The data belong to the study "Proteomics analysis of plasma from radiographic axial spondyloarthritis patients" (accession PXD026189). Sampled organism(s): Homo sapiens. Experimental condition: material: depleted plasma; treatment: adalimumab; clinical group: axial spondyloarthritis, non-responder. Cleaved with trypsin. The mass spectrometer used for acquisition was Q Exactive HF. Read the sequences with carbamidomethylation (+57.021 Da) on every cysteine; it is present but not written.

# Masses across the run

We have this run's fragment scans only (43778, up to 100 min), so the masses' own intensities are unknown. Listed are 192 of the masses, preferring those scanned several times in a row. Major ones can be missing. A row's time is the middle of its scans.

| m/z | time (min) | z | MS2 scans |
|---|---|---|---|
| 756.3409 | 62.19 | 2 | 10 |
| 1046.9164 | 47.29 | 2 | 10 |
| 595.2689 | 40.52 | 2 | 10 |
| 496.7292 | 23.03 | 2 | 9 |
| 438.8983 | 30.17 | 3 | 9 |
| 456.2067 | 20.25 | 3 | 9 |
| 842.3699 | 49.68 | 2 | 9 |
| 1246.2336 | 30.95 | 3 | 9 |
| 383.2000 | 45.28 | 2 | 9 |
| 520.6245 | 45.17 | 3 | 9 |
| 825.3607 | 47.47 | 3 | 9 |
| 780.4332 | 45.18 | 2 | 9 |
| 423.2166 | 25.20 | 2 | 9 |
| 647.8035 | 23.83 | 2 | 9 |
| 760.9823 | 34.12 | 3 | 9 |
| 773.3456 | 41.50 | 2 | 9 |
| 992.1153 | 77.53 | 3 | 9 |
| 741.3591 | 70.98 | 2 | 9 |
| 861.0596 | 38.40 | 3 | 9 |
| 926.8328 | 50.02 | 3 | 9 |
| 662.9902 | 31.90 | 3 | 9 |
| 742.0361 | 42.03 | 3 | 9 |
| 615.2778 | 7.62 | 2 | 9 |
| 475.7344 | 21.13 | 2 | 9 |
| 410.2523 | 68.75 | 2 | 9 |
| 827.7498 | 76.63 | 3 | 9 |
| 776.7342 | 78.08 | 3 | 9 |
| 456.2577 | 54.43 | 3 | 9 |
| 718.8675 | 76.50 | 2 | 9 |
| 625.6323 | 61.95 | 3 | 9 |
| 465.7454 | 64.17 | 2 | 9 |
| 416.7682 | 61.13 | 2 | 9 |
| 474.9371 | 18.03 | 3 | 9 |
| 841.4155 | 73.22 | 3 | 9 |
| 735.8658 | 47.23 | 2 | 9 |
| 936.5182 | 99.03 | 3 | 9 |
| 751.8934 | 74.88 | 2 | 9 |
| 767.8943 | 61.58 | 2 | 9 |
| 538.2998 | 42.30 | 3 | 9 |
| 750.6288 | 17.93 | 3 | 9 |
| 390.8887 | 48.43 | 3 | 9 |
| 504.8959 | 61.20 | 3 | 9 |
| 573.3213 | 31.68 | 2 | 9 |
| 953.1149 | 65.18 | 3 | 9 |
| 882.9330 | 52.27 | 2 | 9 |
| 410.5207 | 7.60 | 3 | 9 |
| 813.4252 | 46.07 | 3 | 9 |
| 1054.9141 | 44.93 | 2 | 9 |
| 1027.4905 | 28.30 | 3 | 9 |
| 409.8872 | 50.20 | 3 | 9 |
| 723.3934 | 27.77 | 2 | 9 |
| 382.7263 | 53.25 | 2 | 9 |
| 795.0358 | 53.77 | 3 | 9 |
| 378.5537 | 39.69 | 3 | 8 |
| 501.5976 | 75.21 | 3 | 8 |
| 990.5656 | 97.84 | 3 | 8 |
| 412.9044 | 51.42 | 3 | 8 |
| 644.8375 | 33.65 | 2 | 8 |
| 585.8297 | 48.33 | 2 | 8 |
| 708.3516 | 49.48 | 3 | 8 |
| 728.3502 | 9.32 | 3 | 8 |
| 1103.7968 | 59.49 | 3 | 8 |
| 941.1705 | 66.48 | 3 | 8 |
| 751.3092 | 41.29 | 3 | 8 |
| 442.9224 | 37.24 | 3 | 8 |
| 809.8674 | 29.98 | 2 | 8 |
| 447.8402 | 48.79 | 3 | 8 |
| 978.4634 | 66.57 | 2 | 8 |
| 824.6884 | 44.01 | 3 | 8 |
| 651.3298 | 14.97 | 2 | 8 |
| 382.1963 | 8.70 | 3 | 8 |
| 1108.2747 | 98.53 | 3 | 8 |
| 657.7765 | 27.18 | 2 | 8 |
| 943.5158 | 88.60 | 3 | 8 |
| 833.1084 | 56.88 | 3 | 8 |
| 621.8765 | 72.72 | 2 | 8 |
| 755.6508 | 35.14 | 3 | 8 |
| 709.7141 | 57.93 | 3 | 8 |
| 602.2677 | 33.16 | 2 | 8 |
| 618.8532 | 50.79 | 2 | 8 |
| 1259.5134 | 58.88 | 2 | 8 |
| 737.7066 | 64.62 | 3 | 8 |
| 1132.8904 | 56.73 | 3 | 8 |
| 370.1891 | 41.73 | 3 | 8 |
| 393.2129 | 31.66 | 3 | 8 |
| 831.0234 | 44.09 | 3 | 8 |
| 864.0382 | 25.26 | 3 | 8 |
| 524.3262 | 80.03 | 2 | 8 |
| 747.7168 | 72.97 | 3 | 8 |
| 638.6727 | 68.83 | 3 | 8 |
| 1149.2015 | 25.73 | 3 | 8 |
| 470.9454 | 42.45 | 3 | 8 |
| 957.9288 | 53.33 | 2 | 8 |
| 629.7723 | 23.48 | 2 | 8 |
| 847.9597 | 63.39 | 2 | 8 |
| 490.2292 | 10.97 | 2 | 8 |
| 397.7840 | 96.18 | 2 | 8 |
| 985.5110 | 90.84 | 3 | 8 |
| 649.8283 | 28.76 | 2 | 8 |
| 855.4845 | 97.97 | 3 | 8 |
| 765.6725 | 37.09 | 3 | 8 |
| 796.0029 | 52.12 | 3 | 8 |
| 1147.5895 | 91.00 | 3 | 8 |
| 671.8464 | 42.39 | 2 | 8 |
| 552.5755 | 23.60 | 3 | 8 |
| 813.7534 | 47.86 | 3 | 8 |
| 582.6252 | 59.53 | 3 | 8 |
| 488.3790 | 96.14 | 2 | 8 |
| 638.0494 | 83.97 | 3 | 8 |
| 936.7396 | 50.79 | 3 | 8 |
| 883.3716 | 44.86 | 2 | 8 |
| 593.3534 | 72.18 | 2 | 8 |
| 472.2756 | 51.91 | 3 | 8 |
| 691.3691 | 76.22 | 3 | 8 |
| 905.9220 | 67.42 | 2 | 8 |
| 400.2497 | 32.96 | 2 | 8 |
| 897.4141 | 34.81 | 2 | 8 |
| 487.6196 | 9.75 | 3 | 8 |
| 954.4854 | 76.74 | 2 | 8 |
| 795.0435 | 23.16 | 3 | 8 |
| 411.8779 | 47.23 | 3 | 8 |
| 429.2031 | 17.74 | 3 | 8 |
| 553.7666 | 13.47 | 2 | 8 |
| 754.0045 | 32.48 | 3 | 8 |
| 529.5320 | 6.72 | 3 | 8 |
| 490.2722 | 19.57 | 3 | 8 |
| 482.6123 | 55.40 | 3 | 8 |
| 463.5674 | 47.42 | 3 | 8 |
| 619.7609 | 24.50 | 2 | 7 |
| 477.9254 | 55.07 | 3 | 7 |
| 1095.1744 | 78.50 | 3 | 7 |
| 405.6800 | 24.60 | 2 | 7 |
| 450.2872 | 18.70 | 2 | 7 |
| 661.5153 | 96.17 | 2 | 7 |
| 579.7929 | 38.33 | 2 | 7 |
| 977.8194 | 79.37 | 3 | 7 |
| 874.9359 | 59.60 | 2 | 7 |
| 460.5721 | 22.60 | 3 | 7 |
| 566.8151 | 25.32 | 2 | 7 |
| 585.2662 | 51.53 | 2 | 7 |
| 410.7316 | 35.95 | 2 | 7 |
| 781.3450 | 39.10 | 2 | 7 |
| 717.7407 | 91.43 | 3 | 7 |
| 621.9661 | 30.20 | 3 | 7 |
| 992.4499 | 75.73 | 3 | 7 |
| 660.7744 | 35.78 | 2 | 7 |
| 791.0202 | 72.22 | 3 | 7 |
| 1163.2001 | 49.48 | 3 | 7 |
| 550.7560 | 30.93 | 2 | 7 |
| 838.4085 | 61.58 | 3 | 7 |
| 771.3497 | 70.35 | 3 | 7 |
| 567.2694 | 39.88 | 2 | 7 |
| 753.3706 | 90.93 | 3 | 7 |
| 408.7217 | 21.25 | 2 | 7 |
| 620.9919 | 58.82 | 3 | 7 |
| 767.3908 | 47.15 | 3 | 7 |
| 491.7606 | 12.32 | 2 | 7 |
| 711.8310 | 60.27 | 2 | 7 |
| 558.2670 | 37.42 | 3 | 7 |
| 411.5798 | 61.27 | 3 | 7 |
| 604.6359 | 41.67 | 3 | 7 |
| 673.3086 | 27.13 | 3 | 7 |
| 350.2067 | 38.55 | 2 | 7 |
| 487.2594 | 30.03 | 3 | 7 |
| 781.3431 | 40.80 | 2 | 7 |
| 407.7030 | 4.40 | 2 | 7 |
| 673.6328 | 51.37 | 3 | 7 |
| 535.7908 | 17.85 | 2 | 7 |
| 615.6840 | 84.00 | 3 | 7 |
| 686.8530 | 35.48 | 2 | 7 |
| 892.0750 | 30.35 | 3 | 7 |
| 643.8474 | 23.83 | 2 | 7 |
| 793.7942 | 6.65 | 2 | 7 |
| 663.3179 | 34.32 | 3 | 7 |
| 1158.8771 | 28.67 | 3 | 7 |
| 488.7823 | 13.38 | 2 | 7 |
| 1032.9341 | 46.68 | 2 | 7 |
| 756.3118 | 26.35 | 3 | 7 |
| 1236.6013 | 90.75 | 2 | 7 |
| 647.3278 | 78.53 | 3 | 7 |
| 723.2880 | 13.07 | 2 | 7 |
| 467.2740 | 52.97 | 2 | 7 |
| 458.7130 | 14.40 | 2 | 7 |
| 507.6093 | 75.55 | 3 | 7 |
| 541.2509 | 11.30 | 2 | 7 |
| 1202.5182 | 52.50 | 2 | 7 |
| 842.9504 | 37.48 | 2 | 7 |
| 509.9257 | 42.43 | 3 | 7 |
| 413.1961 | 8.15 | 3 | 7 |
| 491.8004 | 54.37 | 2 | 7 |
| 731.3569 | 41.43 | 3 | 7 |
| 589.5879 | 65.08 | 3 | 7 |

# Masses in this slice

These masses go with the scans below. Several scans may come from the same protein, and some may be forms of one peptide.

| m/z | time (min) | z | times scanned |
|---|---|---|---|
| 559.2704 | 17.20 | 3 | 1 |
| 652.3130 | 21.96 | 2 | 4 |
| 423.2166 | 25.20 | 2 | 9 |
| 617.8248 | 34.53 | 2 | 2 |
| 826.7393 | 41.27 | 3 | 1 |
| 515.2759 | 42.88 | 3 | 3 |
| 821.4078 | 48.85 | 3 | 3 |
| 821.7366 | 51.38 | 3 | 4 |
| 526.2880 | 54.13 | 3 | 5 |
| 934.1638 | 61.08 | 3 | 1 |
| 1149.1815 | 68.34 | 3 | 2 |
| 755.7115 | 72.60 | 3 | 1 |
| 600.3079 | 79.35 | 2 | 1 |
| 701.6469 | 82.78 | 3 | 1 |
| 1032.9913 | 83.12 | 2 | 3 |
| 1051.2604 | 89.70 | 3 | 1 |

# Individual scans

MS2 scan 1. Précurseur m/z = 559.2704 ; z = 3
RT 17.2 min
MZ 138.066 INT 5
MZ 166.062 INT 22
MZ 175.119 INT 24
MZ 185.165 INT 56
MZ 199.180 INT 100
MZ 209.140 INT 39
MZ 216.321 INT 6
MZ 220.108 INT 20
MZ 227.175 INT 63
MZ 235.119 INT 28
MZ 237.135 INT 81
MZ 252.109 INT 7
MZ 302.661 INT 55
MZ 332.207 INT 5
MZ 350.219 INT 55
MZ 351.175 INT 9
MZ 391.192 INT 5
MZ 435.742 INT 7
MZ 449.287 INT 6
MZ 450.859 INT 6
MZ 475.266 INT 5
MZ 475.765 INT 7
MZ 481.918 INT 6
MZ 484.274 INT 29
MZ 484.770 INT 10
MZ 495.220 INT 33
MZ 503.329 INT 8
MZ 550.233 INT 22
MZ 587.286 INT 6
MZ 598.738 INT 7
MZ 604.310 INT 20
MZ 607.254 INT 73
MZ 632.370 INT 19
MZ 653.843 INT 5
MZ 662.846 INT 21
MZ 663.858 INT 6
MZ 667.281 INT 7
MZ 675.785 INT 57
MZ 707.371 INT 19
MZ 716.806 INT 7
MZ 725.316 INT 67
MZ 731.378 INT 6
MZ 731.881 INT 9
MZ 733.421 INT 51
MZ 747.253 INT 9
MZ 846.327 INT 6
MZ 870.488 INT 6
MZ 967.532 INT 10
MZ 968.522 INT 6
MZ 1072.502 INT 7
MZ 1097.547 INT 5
Peak identities:
175.119  y1
199.180  a2
209.140  internal-VH-CO
227.175  b2
237.135  internal-VH
252.109  internal-HN
302.661  y5++
350.219  internal-IVH
351.175  y6-H2O++
391.192  y3
450.859  y11+++
550.233  y9++
587.286  y5-NH3
598.738  y10-NH3++
604.310  y5
607.254  y10++
667.281  y11-NH3++
675.785  y11++
716.806  y12-NH3++
725.316  y12++
1072.502  b9
Match: LIVHNGYCDGRSER, 99%
Source protein: Retinol-binding protein 4 (RBP4, P02753)

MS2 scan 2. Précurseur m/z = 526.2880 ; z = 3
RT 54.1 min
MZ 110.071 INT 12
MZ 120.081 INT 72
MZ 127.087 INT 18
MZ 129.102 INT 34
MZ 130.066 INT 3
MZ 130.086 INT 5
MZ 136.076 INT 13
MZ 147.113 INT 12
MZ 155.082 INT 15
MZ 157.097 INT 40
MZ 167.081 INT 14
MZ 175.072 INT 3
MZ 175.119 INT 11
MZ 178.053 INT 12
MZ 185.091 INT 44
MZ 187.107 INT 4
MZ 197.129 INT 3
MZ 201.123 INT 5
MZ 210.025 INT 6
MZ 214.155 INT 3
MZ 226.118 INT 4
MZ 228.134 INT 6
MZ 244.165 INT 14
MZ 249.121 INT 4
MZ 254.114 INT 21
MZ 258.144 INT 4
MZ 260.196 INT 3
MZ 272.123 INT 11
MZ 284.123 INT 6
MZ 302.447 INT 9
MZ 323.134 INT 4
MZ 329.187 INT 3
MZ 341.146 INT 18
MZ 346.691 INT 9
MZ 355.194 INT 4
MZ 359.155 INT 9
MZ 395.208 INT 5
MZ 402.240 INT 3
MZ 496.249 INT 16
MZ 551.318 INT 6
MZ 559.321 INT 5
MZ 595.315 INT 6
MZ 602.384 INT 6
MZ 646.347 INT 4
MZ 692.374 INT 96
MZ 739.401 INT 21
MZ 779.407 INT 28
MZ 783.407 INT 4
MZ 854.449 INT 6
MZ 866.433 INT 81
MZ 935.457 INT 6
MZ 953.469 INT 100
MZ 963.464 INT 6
Peak identities:
136.076  Imm-Y
157.097  internal-PS-CO
167.081  internal-PS-H2O
175.072  internal-SS
175.119  y1
185.091  internal-PS
197.129  internal-PV
201.123  internal-VT
254.114  internal-PSS-H2O
258.144  internal-VTG
272.123  internal-PSS
346.691  y6++
359.155  internal-PSSS
395.208  y3
496.249  y4
595.315  y5
692.374  y6
739.401  y13++
779.407  y7
866.433  y8
935.457  y9-H2O
953.469  y9
Match: VKWLPSSSPVTGYR, 98%
Source protein: Fibronectin (FN1, P02751)

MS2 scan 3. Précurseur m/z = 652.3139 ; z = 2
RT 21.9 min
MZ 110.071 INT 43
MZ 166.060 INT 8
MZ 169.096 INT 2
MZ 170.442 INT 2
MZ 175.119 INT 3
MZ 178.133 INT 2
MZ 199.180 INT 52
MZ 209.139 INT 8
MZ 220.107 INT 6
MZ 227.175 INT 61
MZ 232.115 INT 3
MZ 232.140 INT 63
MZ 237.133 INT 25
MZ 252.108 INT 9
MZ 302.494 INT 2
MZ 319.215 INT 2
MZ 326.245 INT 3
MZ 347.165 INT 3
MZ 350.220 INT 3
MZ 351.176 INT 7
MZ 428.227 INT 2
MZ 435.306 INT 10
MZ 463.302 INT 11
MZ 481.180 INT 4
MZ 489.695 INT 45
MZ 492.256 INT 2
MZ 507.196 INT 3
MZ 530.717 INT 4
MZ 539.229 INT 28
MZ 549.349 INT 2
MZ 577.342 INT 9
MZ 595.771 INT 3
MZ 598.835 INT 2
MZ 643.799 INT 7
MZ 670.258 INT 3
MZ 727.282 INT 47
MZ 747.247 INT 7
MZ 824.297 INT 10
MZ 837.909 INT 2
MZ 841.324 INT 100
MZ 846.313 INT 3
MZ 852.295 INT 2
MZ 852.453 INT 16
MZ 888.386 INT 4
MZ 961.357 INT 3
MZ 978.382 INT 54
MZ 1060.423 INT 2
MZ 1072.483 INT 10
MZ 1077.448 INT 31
Relative to scan 1, this peptide measures about 372.18 Da lighter. The peaks in common include scan 1's b2, b9 and y1. Shifted by that mass, divided by the ion's charge: that scan's y5 to 232.140 (y2 here), y11++ to 489.695 (y8++ here), y12++ to 539.229 (y9++ here).
Peak identities:
110.071  Imm-H
175.119  y1
199.180  a2
209.139  internal-VH-CO
227.175  b2
232.140  y2
237.133  internal-VH
252.108  internal-HN
326.245  b3
347.165  y3
350.220  internal-IVH
351.176  internal-VHN
435.306  a4
463.302  b4
481.180  y8-NH3++
489.695  y8++
507.196  y4
530.717  y9-NH3++
539.229  y9++
549.349  a5
577.342  b5
595.771  y10++
643.799  parent-NH3++
670.258  y5
727.282  y6
824.297  y7-NH3
841.324  y7
961.357  y8-NH3
978.382  y8
1060.423  y9-NH3
1072.483  b9
1077.448  y9
Match: LIVHNGYCDGR, 99%
Source protein: Retinol-binding protein 4 (RBP4, P02753)

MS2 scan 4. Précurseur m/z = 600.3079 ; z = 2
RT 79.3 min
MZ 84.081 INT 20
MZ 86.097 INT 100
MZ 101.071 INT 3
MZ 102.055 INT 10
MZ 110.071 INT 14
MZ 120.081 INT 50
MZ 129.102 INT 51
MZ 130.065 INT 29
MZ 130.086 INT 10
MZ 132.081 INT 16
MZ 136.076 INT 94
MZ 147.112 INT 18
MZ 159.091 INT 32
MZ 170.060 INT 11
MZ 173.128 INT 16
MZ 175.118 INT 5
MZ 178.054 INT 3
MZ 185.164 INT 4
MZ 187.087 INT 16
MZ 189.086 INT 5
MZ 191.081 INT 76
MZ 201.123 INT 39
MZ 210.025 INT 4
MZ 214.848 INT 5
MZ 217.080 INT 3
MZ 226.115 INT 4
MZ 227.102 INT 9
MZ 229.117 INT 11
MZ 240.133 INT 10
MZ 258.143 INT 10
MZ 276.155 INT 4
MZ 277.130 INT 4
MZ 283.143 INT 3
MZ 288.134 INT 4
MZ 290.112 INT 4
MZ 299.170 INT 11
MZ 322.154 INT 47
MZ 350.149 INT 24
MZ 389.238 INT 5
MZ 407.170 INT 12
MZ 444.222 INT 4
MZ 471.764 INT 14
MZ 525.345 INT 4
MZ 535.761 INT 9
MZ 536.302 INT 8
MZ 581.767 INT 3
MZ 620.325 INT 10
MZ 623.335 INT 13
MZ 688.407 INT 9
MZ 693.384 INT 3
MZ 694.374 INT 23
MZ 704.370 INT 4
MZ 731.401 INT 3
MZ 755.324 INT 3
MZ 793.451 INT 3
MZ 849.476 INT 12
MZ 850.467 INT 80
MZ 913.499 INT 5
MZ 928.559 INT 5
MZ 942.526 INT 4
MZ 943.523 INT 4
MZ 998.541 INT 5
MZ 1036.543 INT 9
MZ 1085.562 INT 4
Peak identities:
84.081  Imm-K-NH3
86.097  Imm-L/I
120.081  Imm-F
129.102  y1-H2O
130.086  y1-NH3
136.076  Imm-Y
147.112  y1
159.091  Imm-W
258.143  y2-H2O
276.155  y2
322.154  a2
350.149  b2
389.238  y3
407.170  b3
536.302  y4
623.335  y5
694.374  y6
850.467  y8
1036.543  y9
Match: YWGVASFLQ[+0.9840]K, 99%
Source protein: Retinol-binding protein 4 (RBP4, P02753)

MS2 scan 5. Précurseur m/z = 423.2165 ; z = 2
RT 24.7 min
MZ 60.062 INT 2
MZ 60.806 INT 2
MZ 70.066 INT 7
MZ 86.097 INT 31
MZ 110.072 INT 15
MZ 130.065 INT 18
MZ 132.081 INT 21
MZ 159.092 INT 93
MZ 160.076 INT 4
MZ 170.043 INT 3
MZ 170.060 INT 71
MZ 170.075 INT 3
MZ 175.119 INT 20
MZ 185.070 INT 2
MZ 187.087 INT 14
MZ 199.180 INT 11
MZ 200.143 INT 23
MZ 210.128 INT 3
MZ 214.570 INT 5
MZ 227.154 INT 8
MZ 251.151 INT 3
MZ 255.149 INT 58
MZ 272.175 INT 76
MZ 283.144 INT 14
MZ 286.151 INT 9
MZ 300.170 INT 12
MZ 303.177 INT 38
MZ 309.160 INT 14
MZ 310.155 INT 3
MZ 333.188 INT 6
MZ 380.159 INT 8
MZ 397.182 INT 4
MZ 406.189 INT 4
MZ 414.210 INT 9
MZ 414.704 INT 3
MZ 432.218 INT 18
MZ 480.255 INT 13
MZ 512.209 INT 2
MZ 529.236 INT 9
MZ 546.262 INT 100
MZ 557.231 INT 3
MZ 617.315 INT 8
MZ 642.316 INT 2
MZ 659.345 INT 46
Peak identities:
86.097  Imm-L/I
159.092  Imm-W
175.119  y1
272.175  a2
286.151  y2-NH3
300.170  b2
303.177  y2
414.210  parent-H2O++
414.704  parent-NH3++
529.236  y5-NH3
546.262  y5
642.316  y6-NH3
659.345  y6
Match: WIADGQR, 90%
Source protein: tRNA (guanine(10)-N(2))-methyltransferase TRMT11 (TRMT11, Q7Z4G4)

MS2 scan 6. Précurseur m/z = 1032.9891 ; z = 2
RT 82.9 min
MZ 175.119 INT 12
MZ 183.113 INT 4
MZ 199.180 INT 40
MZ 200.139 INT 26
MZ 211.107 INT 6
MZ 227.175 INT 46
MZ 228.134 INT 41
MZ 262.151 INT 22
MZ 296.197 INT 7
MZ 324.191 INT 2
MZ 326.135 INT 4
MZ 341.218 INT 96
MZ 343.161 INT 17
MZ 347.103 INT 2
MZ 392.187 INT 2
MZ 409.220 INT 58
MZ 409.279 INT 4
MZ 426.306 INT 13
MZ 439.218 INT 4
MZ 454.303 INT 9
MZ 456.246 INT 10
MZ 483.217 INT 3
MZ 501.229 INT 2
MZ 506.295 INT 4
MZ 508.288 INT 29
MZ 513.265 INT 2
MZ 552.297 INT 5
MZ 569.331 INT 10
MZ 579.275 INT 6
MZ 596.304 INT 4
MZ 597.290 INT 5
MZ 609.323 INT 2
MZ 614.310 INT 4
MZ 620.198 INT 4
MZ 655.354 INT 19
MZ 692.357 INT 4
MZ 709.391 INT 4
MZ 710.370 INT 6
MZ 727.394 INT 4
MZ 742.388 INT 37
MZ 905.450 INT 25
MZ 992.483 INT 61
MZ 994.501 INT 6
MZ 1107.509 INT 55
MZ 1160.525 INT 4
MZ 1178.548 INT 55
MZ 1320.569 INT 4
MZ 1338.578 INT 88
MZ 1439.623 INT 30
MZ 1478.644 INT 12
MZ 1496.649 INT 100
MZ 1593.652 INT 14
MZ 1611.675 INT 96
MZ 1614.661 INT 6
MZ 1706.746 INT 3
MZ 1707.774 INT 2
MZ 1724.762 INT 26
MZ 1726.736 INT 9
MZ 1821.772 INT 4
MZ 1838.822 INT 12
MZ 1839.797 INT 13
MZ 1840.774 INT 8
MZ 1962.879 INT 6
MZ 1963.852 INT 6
Peak identities:
175.119  y1
199.180  a2
200.139  internal-LN-CO
227.175  b2
228.134  internal-LN
262.151  y2
324.191  b3-NH3
341.218  b3
343.161  internal-NLD
347.103  internal-CAD
409.220  y3
426.306  a4
454.303  b4
456.246  internal-LNLD
508.288  y4
569.331  b5
609.323  b6-NH3
655.354  y5
709.391  b7-H2O
710.370  b7-NH3
727.394  b7
742.388  y6
905.450  y7
992.483  y8
1107.509  y9
1160.525  b11
1178.548  y10
1320.569  y11-H2O
1338.578  y11
1439.623  y12
1478.644  y13-H2O
1496.649  y13
1593.652  y14-H2O
1611.675  y14
1706.746  y15-H2O
1724.762  y15
1821.772  y16-NH3
Match: LLNLDGTCADSYSFVFSR, 99%
Source protein: Retinol-binding protein 4 (RBP4, P02753)

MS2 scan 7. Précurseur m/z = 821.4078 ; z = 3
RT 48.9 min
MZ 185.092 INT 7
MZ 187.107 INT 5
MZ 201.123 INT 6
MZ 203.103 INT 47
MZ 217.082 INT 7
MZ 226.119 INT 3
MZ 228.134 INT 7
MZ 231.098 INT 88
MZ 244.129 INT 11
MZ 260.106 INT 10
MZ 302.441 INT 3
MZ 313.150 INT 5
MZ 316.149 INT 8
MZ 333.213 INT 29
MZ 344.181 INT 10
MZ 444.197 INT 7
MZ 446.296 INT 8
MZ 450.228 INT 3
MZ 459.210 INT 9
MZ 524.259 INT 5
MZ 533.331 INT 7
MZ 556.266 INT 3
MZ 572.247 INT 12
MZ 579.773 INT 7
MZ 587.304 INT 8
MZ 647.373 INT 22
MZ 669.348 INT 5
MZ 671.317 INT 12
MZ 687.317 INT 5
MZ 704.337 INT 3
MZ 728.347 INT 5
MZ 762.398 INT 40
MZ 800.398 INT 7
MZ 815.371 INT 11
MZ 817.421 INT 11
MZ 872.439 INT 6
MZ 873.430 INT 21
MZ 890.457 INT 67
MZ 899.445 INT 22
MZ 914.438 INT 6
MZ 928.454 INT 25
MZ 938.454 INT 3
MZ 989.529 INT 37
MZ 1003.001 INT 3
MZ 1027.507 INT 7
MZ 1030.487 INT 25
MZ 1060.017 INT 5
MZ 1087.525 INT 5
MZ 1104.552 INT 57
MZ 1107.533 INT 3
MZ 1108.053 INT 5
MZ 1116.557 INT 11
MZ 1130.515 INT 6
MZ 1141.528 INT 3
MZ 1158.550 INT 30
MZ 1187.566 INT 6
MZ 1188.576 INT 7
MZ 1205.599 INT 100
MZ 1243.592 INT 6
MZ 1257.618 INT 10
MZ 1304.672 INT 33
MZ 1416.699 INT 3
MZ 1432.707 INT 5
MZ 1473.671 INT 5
Peak identities:
185.092  internal-PS
187.107  internal-SV
201.123  internal-VT
203.103  a2
217.082  internal-TD
228.134  internal-QV
231.098  b2
244.129  internal-DK
260.106  internal-QM
313.150  internal-PSQ
316.149  internal-VTD
333.213  y3
344.181  b3
446.296  y4
450.228  b8++
459.210  b4
533.331  y5
572.247  internal-PSQMQ
579.773  b10++
587.304  b5
647.373  y6
671.317  b12-NH3++
728.347  b13-H2O++
762.398  y7
872.439  y8-H2O
873.430  y8-NH3
890.457  y8
899.445  b8
938.454  y17++
989.529  y9
1030.487  b9
1060.017  y19++
1087.525  y10-NH3
1104.552  y10
1108.053  y20-NH3++
1116.557  y20++
1141.528  b10-NH3
1158.550  b10
1188.576  y11-NH3
1205.599  y11
1257.618  b11
1304.672  y12
1432.707  y13
1473.671  b13
Match: TEIDKPSQMQVTDVQDNSISVK, 99%
Source protein: Fibronectin (FN1, P02751)

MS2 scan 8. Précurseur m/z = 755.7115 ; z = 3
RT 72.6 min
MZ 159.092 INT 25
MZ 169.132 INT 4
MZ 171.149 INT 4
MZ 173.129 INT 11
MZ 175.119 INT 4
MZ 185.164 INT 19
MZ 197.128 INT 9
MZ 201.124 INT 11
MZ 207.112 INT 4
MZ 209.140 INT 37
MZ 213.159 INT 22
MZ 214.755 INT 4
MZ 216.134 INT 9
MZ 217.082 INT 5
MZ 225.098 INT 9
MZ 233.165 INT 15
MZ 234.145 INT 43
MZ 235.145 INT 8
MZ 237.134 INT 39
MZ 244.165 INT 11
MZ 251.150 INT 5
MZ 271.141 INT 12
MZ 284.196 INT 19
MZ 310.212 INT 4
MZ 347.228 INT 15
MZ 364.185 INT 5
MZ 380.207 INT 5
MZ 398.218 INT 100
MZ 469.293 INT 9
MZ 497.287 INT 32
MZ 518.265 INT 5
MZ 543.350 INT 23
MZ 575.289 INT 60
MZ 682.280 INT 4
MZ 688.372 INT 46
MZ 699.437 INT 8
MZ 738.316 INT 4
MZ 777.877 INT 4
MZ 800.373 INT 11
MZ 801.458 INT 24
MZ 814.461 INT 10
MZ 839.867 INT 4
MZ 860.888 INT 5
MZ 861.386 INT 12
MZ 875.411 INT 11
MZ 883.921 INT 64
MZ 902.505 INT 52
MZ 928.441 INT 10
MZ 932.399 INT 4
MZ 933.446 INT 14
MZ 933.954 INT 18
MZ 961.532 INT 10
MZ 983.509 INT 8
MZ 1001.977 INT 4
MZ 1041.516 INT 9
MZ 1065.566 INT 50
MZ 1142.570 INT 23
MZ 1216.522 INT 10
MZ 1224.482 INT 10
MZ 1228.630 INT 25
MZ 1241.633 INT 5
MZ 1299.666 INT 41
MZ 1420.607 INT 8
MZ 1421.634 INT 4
Peak identities: no assignments
Match: not identified

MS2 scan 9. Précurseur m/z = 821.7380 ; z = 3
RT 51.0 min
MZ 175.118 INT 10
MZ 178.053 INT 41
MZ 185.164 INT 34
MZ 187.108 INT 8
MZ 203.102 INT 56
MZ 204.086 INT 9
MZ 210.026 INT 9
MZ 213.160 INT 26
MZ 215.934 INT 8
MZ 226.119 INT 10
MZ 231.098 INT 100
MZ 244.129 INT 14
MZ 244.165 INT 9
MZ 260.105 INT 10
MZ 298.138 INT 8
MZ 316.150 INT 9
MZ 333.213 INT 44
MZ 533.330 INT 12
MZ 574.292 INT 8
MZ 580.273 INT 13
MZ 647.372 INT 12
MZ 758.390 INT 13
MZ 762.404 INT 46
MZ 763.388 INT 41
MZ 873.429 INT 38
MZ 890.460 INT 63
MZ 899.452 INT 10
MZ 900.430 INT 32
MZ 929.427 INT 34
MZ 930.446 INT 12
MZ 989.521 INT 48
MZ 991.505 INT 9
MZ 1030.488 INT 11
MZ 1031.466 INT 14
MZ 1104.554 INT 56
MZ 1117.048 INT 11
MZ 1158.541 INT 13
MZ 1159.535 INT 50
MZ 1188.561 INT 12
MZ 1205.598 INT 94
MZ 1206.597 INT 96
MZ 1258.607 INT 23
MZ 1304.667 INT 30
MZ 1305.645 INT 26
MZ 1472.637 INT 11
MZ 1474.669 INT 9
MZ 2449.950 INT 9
Against scan 7, the neutral mass is about 0.99 Da heavier. The peaks in common include scan 7's y5, y6, y7, y8, y9, y10, y11 and y12. Shifted by that mass, divided by the ion's charge: that scan's b8 to 900.430, b9 to 1031.466, b10 to 1159.535, b10++ to 580.273, b11 to 1258.607.
Peak identities:
187.108  internal-SV
203.102  a2
231.098  b2
244.129  internal-DK
260.105  internal-MQ
298.138  internal-VTD-H2O
316.150  internal-VTD
333.213  y3
533.330  y5
580.273  b10++
647.372  y6
762.404  y7
873.429  y8-NH3
890.460  y8
900.430  b8
930.446  y17-NH3++
989.521  y9
1031.466  b9
1104.554  y10
1117.048  y20++
1159.535  b10
1188.561  y11-NH3
1205.598  y11
1206.597  y11 13C
1258.607  b11
1304.667  y12
1474.669  b13
Match: TEIDKPSQ[+0.9840]MQVTDVQDNSISVK, 90%
Source protein: Fibronectin (FN1, P02751)

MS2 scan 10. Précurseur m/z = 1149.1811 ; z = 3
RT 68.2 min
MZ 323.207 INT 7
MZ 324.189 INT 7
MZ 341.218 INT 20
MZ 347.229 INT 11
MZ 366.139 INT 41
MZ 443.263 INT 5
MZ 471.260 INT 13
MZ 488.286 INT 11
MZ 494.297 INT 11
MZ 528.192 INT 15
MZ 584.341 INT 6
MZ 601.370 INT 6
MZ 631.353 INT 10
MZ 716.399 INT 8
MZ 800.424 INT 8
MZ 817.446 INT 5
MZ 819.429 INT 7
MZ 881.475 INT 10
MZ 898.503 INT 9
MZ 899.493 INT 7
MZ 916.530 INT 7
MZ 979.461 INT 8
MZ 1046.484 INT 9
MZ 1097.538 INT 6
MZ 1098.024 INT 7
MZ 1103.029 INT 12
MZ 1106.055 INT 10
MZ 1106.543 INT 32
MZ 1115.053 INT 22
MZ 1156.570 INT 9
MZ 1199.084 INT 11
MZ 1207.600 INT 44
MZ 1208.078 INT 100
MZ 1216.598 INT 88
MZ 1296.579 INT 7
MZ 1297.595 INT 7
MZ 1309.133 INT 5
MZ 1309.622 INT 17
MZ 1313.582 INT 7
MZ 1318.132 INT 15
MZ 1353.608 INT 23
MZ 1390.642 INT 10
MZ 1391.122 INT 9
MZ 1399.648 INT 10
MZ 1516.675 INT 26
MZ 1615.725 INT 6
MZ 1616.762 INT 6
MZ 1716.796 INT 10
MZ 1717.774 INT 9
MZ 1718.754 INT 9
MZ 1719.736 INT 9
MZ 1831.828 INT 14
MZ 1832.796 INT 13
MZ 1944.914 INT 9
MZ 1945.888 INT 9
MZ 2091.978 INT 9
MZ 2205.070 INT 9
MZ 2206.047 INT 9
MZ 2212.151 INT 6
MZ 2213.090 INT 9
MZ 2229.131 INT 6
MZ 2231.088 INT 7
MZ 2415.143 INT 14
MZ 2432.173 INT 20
Peak identities: no assignments
Match: unknown

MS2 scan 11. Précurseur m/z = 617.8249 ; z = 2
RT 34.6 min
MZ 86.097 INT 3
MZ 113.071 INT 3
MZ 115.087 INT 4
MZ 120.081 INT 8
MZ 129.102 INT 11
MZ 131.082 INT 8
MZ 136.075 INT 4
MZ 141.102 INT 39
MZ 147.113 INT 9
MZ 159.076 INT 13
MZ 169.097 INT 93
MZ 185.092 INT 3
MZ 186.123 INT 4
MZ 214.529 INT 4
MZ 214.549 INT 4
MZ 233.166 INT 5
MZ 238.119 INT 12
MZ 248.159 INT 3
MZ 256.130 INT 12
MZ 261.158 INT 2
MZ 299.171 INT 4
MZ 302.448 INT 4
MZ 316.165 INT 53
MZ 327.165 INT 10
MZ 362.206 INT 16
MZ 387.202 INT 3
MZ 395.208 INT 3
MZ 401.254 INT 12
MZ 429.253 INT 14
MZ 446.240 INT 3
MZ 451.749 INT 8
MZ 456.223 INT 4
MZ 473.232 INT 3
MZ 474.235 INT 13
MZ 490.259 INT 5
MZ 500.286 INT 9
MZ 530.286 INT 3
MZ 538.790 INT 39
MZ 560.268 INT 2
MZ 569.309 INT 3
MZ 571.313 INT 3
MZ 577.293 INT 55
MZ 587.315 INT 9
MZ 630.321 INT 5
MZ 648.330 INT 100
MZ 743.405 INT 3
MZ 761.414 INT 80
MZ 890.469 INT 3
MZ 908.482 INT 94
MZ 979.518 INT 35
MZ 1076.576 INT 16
Peak identities:
86.097  Imm-L/I
120.081  Imm-F
129.102  y1-H2O
131.082  a2
141.102  internal-PA-CO
147.113  y1
159.076  b2
169.097  internal-PA
185.092  internal-SP
233.166  internal-FL-CO
238.119  b3-H2O
248.159  y2
256.130  b3
261.158  internal-FL
299.171  a4
316.165  internal-PAF
327.165  b4
362.206  y3
446.240  a5
456.223  b5-H2O
473.232  y4-NH3
474.235  b5
490.259  y4
500.286  internal-PAFLA
538.790  y10++
560.268  y5-NH3
569.309  b6-H2O
577.293  y5
587.315  b6
630.321  y6-H2O
648.330  y6
743.405  y7-H2O
761.414  y7
890.469  y8-H2O
908.482  y8
979.518  y9
1076.576  y10
Match: ASPAFLASQNTK, 99%
Source protein: Pregnancy zone protein (PZP, P20742)

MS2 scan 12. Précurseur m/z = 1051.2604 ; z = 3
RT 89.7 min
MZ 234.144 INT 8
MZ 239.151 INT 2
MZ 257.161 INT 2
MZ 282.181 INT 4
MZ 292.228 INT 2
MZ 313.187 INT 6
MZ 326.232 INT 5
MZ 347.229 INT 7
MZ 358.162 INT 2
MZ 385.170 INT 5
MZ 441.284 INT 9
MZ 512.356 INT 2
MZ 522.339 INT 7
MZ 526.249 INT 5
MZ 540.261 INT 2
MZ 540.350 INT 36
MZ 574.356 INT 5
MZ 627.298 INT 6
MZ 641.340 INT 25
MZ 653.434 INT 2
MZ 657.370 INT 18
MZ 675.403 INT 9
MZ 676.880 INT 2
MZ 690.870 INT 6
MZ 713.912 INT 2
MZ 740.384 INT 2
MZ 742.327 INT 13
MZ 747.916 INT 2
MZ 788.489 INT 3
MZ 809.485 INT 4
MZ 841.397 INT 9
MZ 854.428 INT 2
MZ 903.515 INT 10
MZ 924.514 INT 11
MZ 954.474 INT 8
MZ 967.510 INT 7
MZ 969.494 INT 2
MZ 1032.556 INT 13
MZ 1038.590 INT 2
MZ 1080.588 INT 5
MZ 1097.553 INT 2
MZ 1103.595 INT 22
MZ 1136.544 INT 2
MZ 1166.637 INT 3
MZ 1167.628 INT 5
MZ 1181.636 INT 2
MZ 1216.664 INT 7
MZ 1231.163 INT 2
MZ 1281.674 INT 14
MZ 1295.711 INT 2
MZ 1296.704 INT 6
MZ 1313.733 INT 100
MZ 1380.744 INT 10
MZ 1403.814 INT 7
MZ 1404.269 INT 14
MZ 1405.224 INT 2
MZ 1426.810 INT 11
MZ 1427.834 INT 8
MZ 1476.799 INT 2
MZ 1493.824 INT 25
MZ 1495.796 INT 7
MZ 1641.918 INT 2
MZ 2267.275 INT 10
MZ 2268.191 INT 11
Peak identities: no assignments
Match: not identified

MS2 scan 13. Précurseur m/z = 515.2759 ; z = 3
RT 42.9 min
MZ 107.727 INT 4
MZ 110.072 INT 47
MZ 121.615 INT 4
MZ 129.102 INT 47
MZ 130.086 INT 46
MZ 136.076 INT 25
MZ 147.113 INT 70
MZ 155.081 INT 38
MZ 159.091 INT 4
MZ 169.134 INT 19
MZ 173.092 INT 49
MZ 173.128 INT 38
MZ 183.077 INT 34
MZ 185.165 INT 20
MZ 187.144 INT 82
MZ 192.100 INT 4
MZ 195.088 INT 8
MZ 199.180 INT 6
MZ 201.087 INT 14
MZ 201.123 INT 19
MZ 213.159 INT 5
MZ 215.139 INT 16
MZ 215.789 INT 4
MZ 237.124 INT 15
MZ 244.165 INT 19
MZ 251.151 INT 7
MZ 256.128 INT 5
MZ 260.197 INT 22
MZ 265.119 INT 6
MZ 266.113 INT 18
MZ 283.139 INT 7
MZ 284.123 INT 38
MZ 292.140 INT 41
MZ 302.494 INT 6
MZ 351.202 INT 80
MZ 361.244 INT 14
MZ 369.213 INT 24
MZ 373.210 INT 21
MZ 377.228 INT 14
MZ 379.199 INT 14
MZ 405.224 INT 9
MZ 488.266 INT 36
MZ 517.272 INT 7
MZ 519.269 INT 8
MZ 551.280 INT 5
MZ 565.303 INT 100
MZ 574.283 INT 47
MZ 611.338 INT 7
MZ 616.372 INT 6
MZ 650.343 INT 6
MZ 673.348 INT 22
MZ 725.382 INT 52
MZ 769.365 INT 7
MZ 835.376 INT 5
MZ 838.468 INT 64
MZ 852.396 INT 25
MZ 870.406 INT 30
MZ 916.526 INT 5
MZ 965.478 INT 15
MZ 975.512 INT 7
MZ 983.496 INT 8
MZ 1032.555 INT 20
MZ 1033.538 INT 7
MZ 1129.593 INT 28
Peak identities:
110.072  Imm-H
129.102  y1-H2O
130.086  y1-NH3
136.076  Imm-Y
147.113  y1
155.081  internal-PG
173.092  a2
183.077  b2-H2O
187.144  internal-TI-CO
195.088  internal-GH
201.087  b2
215.139  internal-TI
237.124  internal-YT-CO
251.151  internal-HL
260.197  y2
265.119  internal-YT
284.123  b3-H2O
292.140  internal-PGH
361.244  y3
369.213  internal-TIPG
405.224  internal-IPGH
488.266  y8++
519.269  internal-PGHLN
551.280  b6-H2O
565.303  y10++
611.338  y5
725.382  y6
838.468  y7
1032.555  y9
1129.593  y10
Match: EATIPGHLNSYTIK, 99%
Source protein: Fibronectin (FN1, P02751)

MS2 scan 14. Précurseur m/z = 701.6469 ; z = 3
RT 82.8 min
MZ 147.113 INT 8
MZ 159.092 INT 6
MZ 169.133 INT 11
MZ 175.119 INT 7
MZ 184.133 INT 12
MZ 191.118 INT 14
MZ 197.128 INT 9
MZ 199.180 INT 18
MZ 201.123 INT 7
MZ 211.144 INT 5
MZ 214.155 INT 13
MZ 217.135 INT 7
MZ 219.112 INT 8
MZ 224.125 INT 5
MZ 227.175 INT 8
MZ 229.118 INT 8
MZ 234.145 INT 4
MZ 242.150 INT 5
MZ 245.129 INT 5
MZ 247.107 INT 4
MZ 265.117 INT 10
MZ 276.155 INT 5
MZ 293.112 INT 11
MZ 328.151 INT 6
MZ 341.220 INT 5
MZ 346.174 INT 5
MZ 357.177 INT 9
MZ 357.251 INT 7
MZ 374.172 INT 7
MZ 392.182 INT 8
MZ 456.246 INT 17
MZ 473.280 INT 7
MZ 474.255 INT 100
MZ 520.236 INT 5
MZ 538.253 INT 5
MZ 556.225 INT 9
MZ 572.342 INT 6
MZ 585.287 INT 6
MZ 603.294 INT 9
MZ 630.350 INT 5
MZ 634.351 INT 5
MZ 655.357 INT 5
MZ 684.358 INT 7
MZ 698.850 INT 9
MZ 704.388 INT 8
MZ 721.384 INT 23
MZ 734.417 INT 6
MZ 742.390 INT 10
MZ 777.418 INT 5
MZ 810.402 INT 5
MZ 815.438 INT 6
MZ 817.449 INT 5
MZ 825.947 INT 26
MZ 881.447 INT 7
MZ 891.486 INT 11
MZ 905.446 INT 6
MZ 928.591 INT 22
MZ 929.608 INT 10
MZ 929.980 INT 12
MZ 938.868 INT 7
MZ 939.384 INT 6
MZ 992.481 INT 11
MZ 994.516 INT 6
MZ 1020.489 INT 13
Peak identities:
175.119  y1
199.180  a2
227.175  b2
341.220  b3
655.357  y5
742.390  y6
905.446  y7
938.868  y16++
992.481  y8
Match: LLNLDGTCADSYSFVFSR and a potassium ion in place of a proton (+37.956 Da), position not fixed by the fragments, 40%
Source protein: Retinol-binding protein 4 (RBP4, P02753), if the peptide is right

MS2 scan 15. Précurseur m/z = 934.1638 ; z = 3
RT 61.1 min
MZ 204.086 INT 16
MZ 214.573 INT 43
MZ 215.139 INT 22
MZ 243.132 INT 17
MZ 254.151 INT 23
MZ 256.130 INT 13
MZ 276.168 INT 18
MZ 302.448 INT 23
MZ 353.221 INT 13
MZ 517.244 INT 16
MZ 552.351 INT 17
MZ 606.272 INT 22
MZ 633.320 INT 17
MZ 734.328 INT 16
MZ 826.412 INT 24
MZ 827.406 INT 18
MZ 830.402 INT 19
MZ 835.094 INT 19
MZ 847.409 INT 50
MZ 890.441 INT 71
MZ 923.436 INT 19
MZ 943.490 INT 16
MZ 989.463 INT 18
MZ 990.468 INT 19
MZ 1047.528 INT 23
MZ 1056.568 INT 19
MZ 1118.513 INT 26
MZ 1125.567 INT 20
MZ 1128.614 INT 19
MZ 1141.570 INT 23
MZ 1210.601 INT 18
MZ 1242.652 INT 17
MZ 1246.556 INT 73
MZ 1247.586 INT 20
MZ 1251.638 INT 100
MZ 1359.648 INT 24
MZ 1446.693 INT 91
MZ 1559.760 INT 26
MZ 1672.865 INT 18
Peak identities:
254.151  internal-PGV
276.168  y2
353.221  internal-PGVV
552.351  b6
633.320  y5
827.406  y7
990.468  y8
1118.513  y9
1128.614  b11
1242.652  y22-H2O++
1251.638  y22++
1359.648  y11
1446.693  y12
1559.760  y13
1672.865  y14
Match: GLKPGVVYEGQLISIQQYGHQ[+0.9840]EVTR, 85%
Source protein: Fibronectin (FN1, P02751)

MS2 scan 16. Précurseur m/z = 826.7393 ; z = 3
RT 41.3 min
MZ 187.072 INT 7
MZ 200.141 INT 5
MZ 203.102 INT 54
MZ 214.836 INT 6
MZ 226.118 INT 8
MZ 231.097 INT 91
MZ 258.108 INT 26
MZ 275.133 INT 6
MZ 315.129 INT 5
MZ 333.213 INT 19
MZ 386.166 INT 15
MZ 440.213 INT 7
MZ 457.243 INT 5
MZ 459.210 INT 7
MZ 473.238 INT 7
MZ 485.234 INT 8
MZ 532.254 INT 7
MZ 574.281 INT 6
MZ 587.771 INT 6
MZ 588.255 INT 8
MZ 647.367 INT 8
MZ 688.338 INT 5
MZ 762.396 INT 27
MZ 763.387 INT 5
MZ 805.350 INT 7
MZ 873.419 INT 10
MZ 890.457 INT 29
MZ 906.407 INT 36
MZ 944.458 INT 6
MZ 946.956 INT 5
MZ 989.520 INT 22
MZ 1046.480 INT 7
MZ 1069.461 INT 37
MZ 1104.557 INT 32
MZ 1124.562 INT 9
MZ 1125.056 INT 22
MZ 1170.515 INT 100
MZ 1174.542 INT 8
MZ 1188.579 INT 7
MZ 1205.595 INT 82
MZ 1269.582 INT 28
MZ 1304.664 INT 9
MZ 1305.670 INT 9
Against scan 7, the neutral mass is about 15.99 Da heavier. The peaks in common include scan 7's y3, y6, y7, y8, y9, y10, y11 and y12. Shifted by that mass, divided by the ion's charge: scan 7's b9 to 1046.480, b10 to 1174.542, b10++ to 587.771, y20++ to 1124.562.
Peak identities:
203.102  a2
231.097  b2
333.213  y3
459.210  b4
587.771  b10++
647.367  y6
762.396  y7
873.419  y8-NH3
890.457  y8
989.520  y9
1046.480  b9
1104.557  y10
1124.562  y20++
1125.056  y20++ 13C
1174.542  b10
1188.579  y11-NH3
1205.595  y11
1304.664  y12
1305.670  y12 13C
Match: TEIDKPSQM[+15.9949]QVTDVQDNSISVK, 99%
Source protein: Fibronectin (FN1, P02751)

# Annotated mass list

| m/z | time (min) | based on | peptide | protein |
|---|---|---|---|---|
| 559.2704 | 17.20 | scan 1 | LIVHNGYCDGRSER | RBP4 |
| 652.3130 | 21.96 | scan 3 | LIVHNGYCDGR | RBP4 |
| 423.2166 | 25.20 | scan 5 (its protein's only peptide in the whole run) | WIADGQR | TRMT11 (rests on one peptide) |
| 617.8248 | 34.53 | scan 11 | ASPAFLASQNTK | PZP |
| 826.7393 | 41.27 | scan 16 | TEIDKPSQM[+15.9949]QVTDVQDNSISVK | FN1 |
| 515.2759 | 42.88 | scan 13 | EATIPGHLNSYTIK | FN1 |
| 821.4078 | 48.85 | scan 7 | TEIDKPSQMQVTDVQDNSISVK | FN1 |
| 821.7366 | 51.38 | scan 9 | TEIDKPSQ[+0.9840]MQVTDVQDNSISVK | FN1 |
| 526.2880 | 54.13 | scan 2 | VKWLPSSSPVTGYR | FN1 |
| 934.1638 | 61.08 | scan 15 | GLKPGVVYEGQLISIQQYGHQ[+0.9840]EVTR | FN1 |
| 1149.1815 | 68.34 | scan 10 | unknown | - |
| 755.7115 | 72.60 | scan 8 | unknown | - |
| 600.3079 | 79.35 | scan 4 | YWGVASFLQ[+0.9840]K | RBP4 |
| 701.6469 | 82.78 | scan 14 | LLNLDGTCADSYSFVFSR and a potassium ion in place of a proton (+37.956 Da), position not fixed by the fragments (only a guess) | RBP4, if the peptide is right |
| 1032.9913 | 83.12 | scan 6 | LLNLDGTCADSYSFVFSR | RBP4 |
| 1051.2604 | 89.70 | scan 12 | unknown | - |

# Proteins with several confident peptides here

- Scans 1, 3, 4 and 6: 4 peptides of Retinol-binding protein 4 (RBP4, P02753). These scans cover residues 108-117, 140-157 and 185-198 of its 201 residues. Scan 14 may belong here too.
- Scans 2, 7, 9, 13, 15 and 16: 4 peptides of Fibronectin (FN1, P02751). These scans cover residues 656-694 and 1631-1664 of its 2477 residues.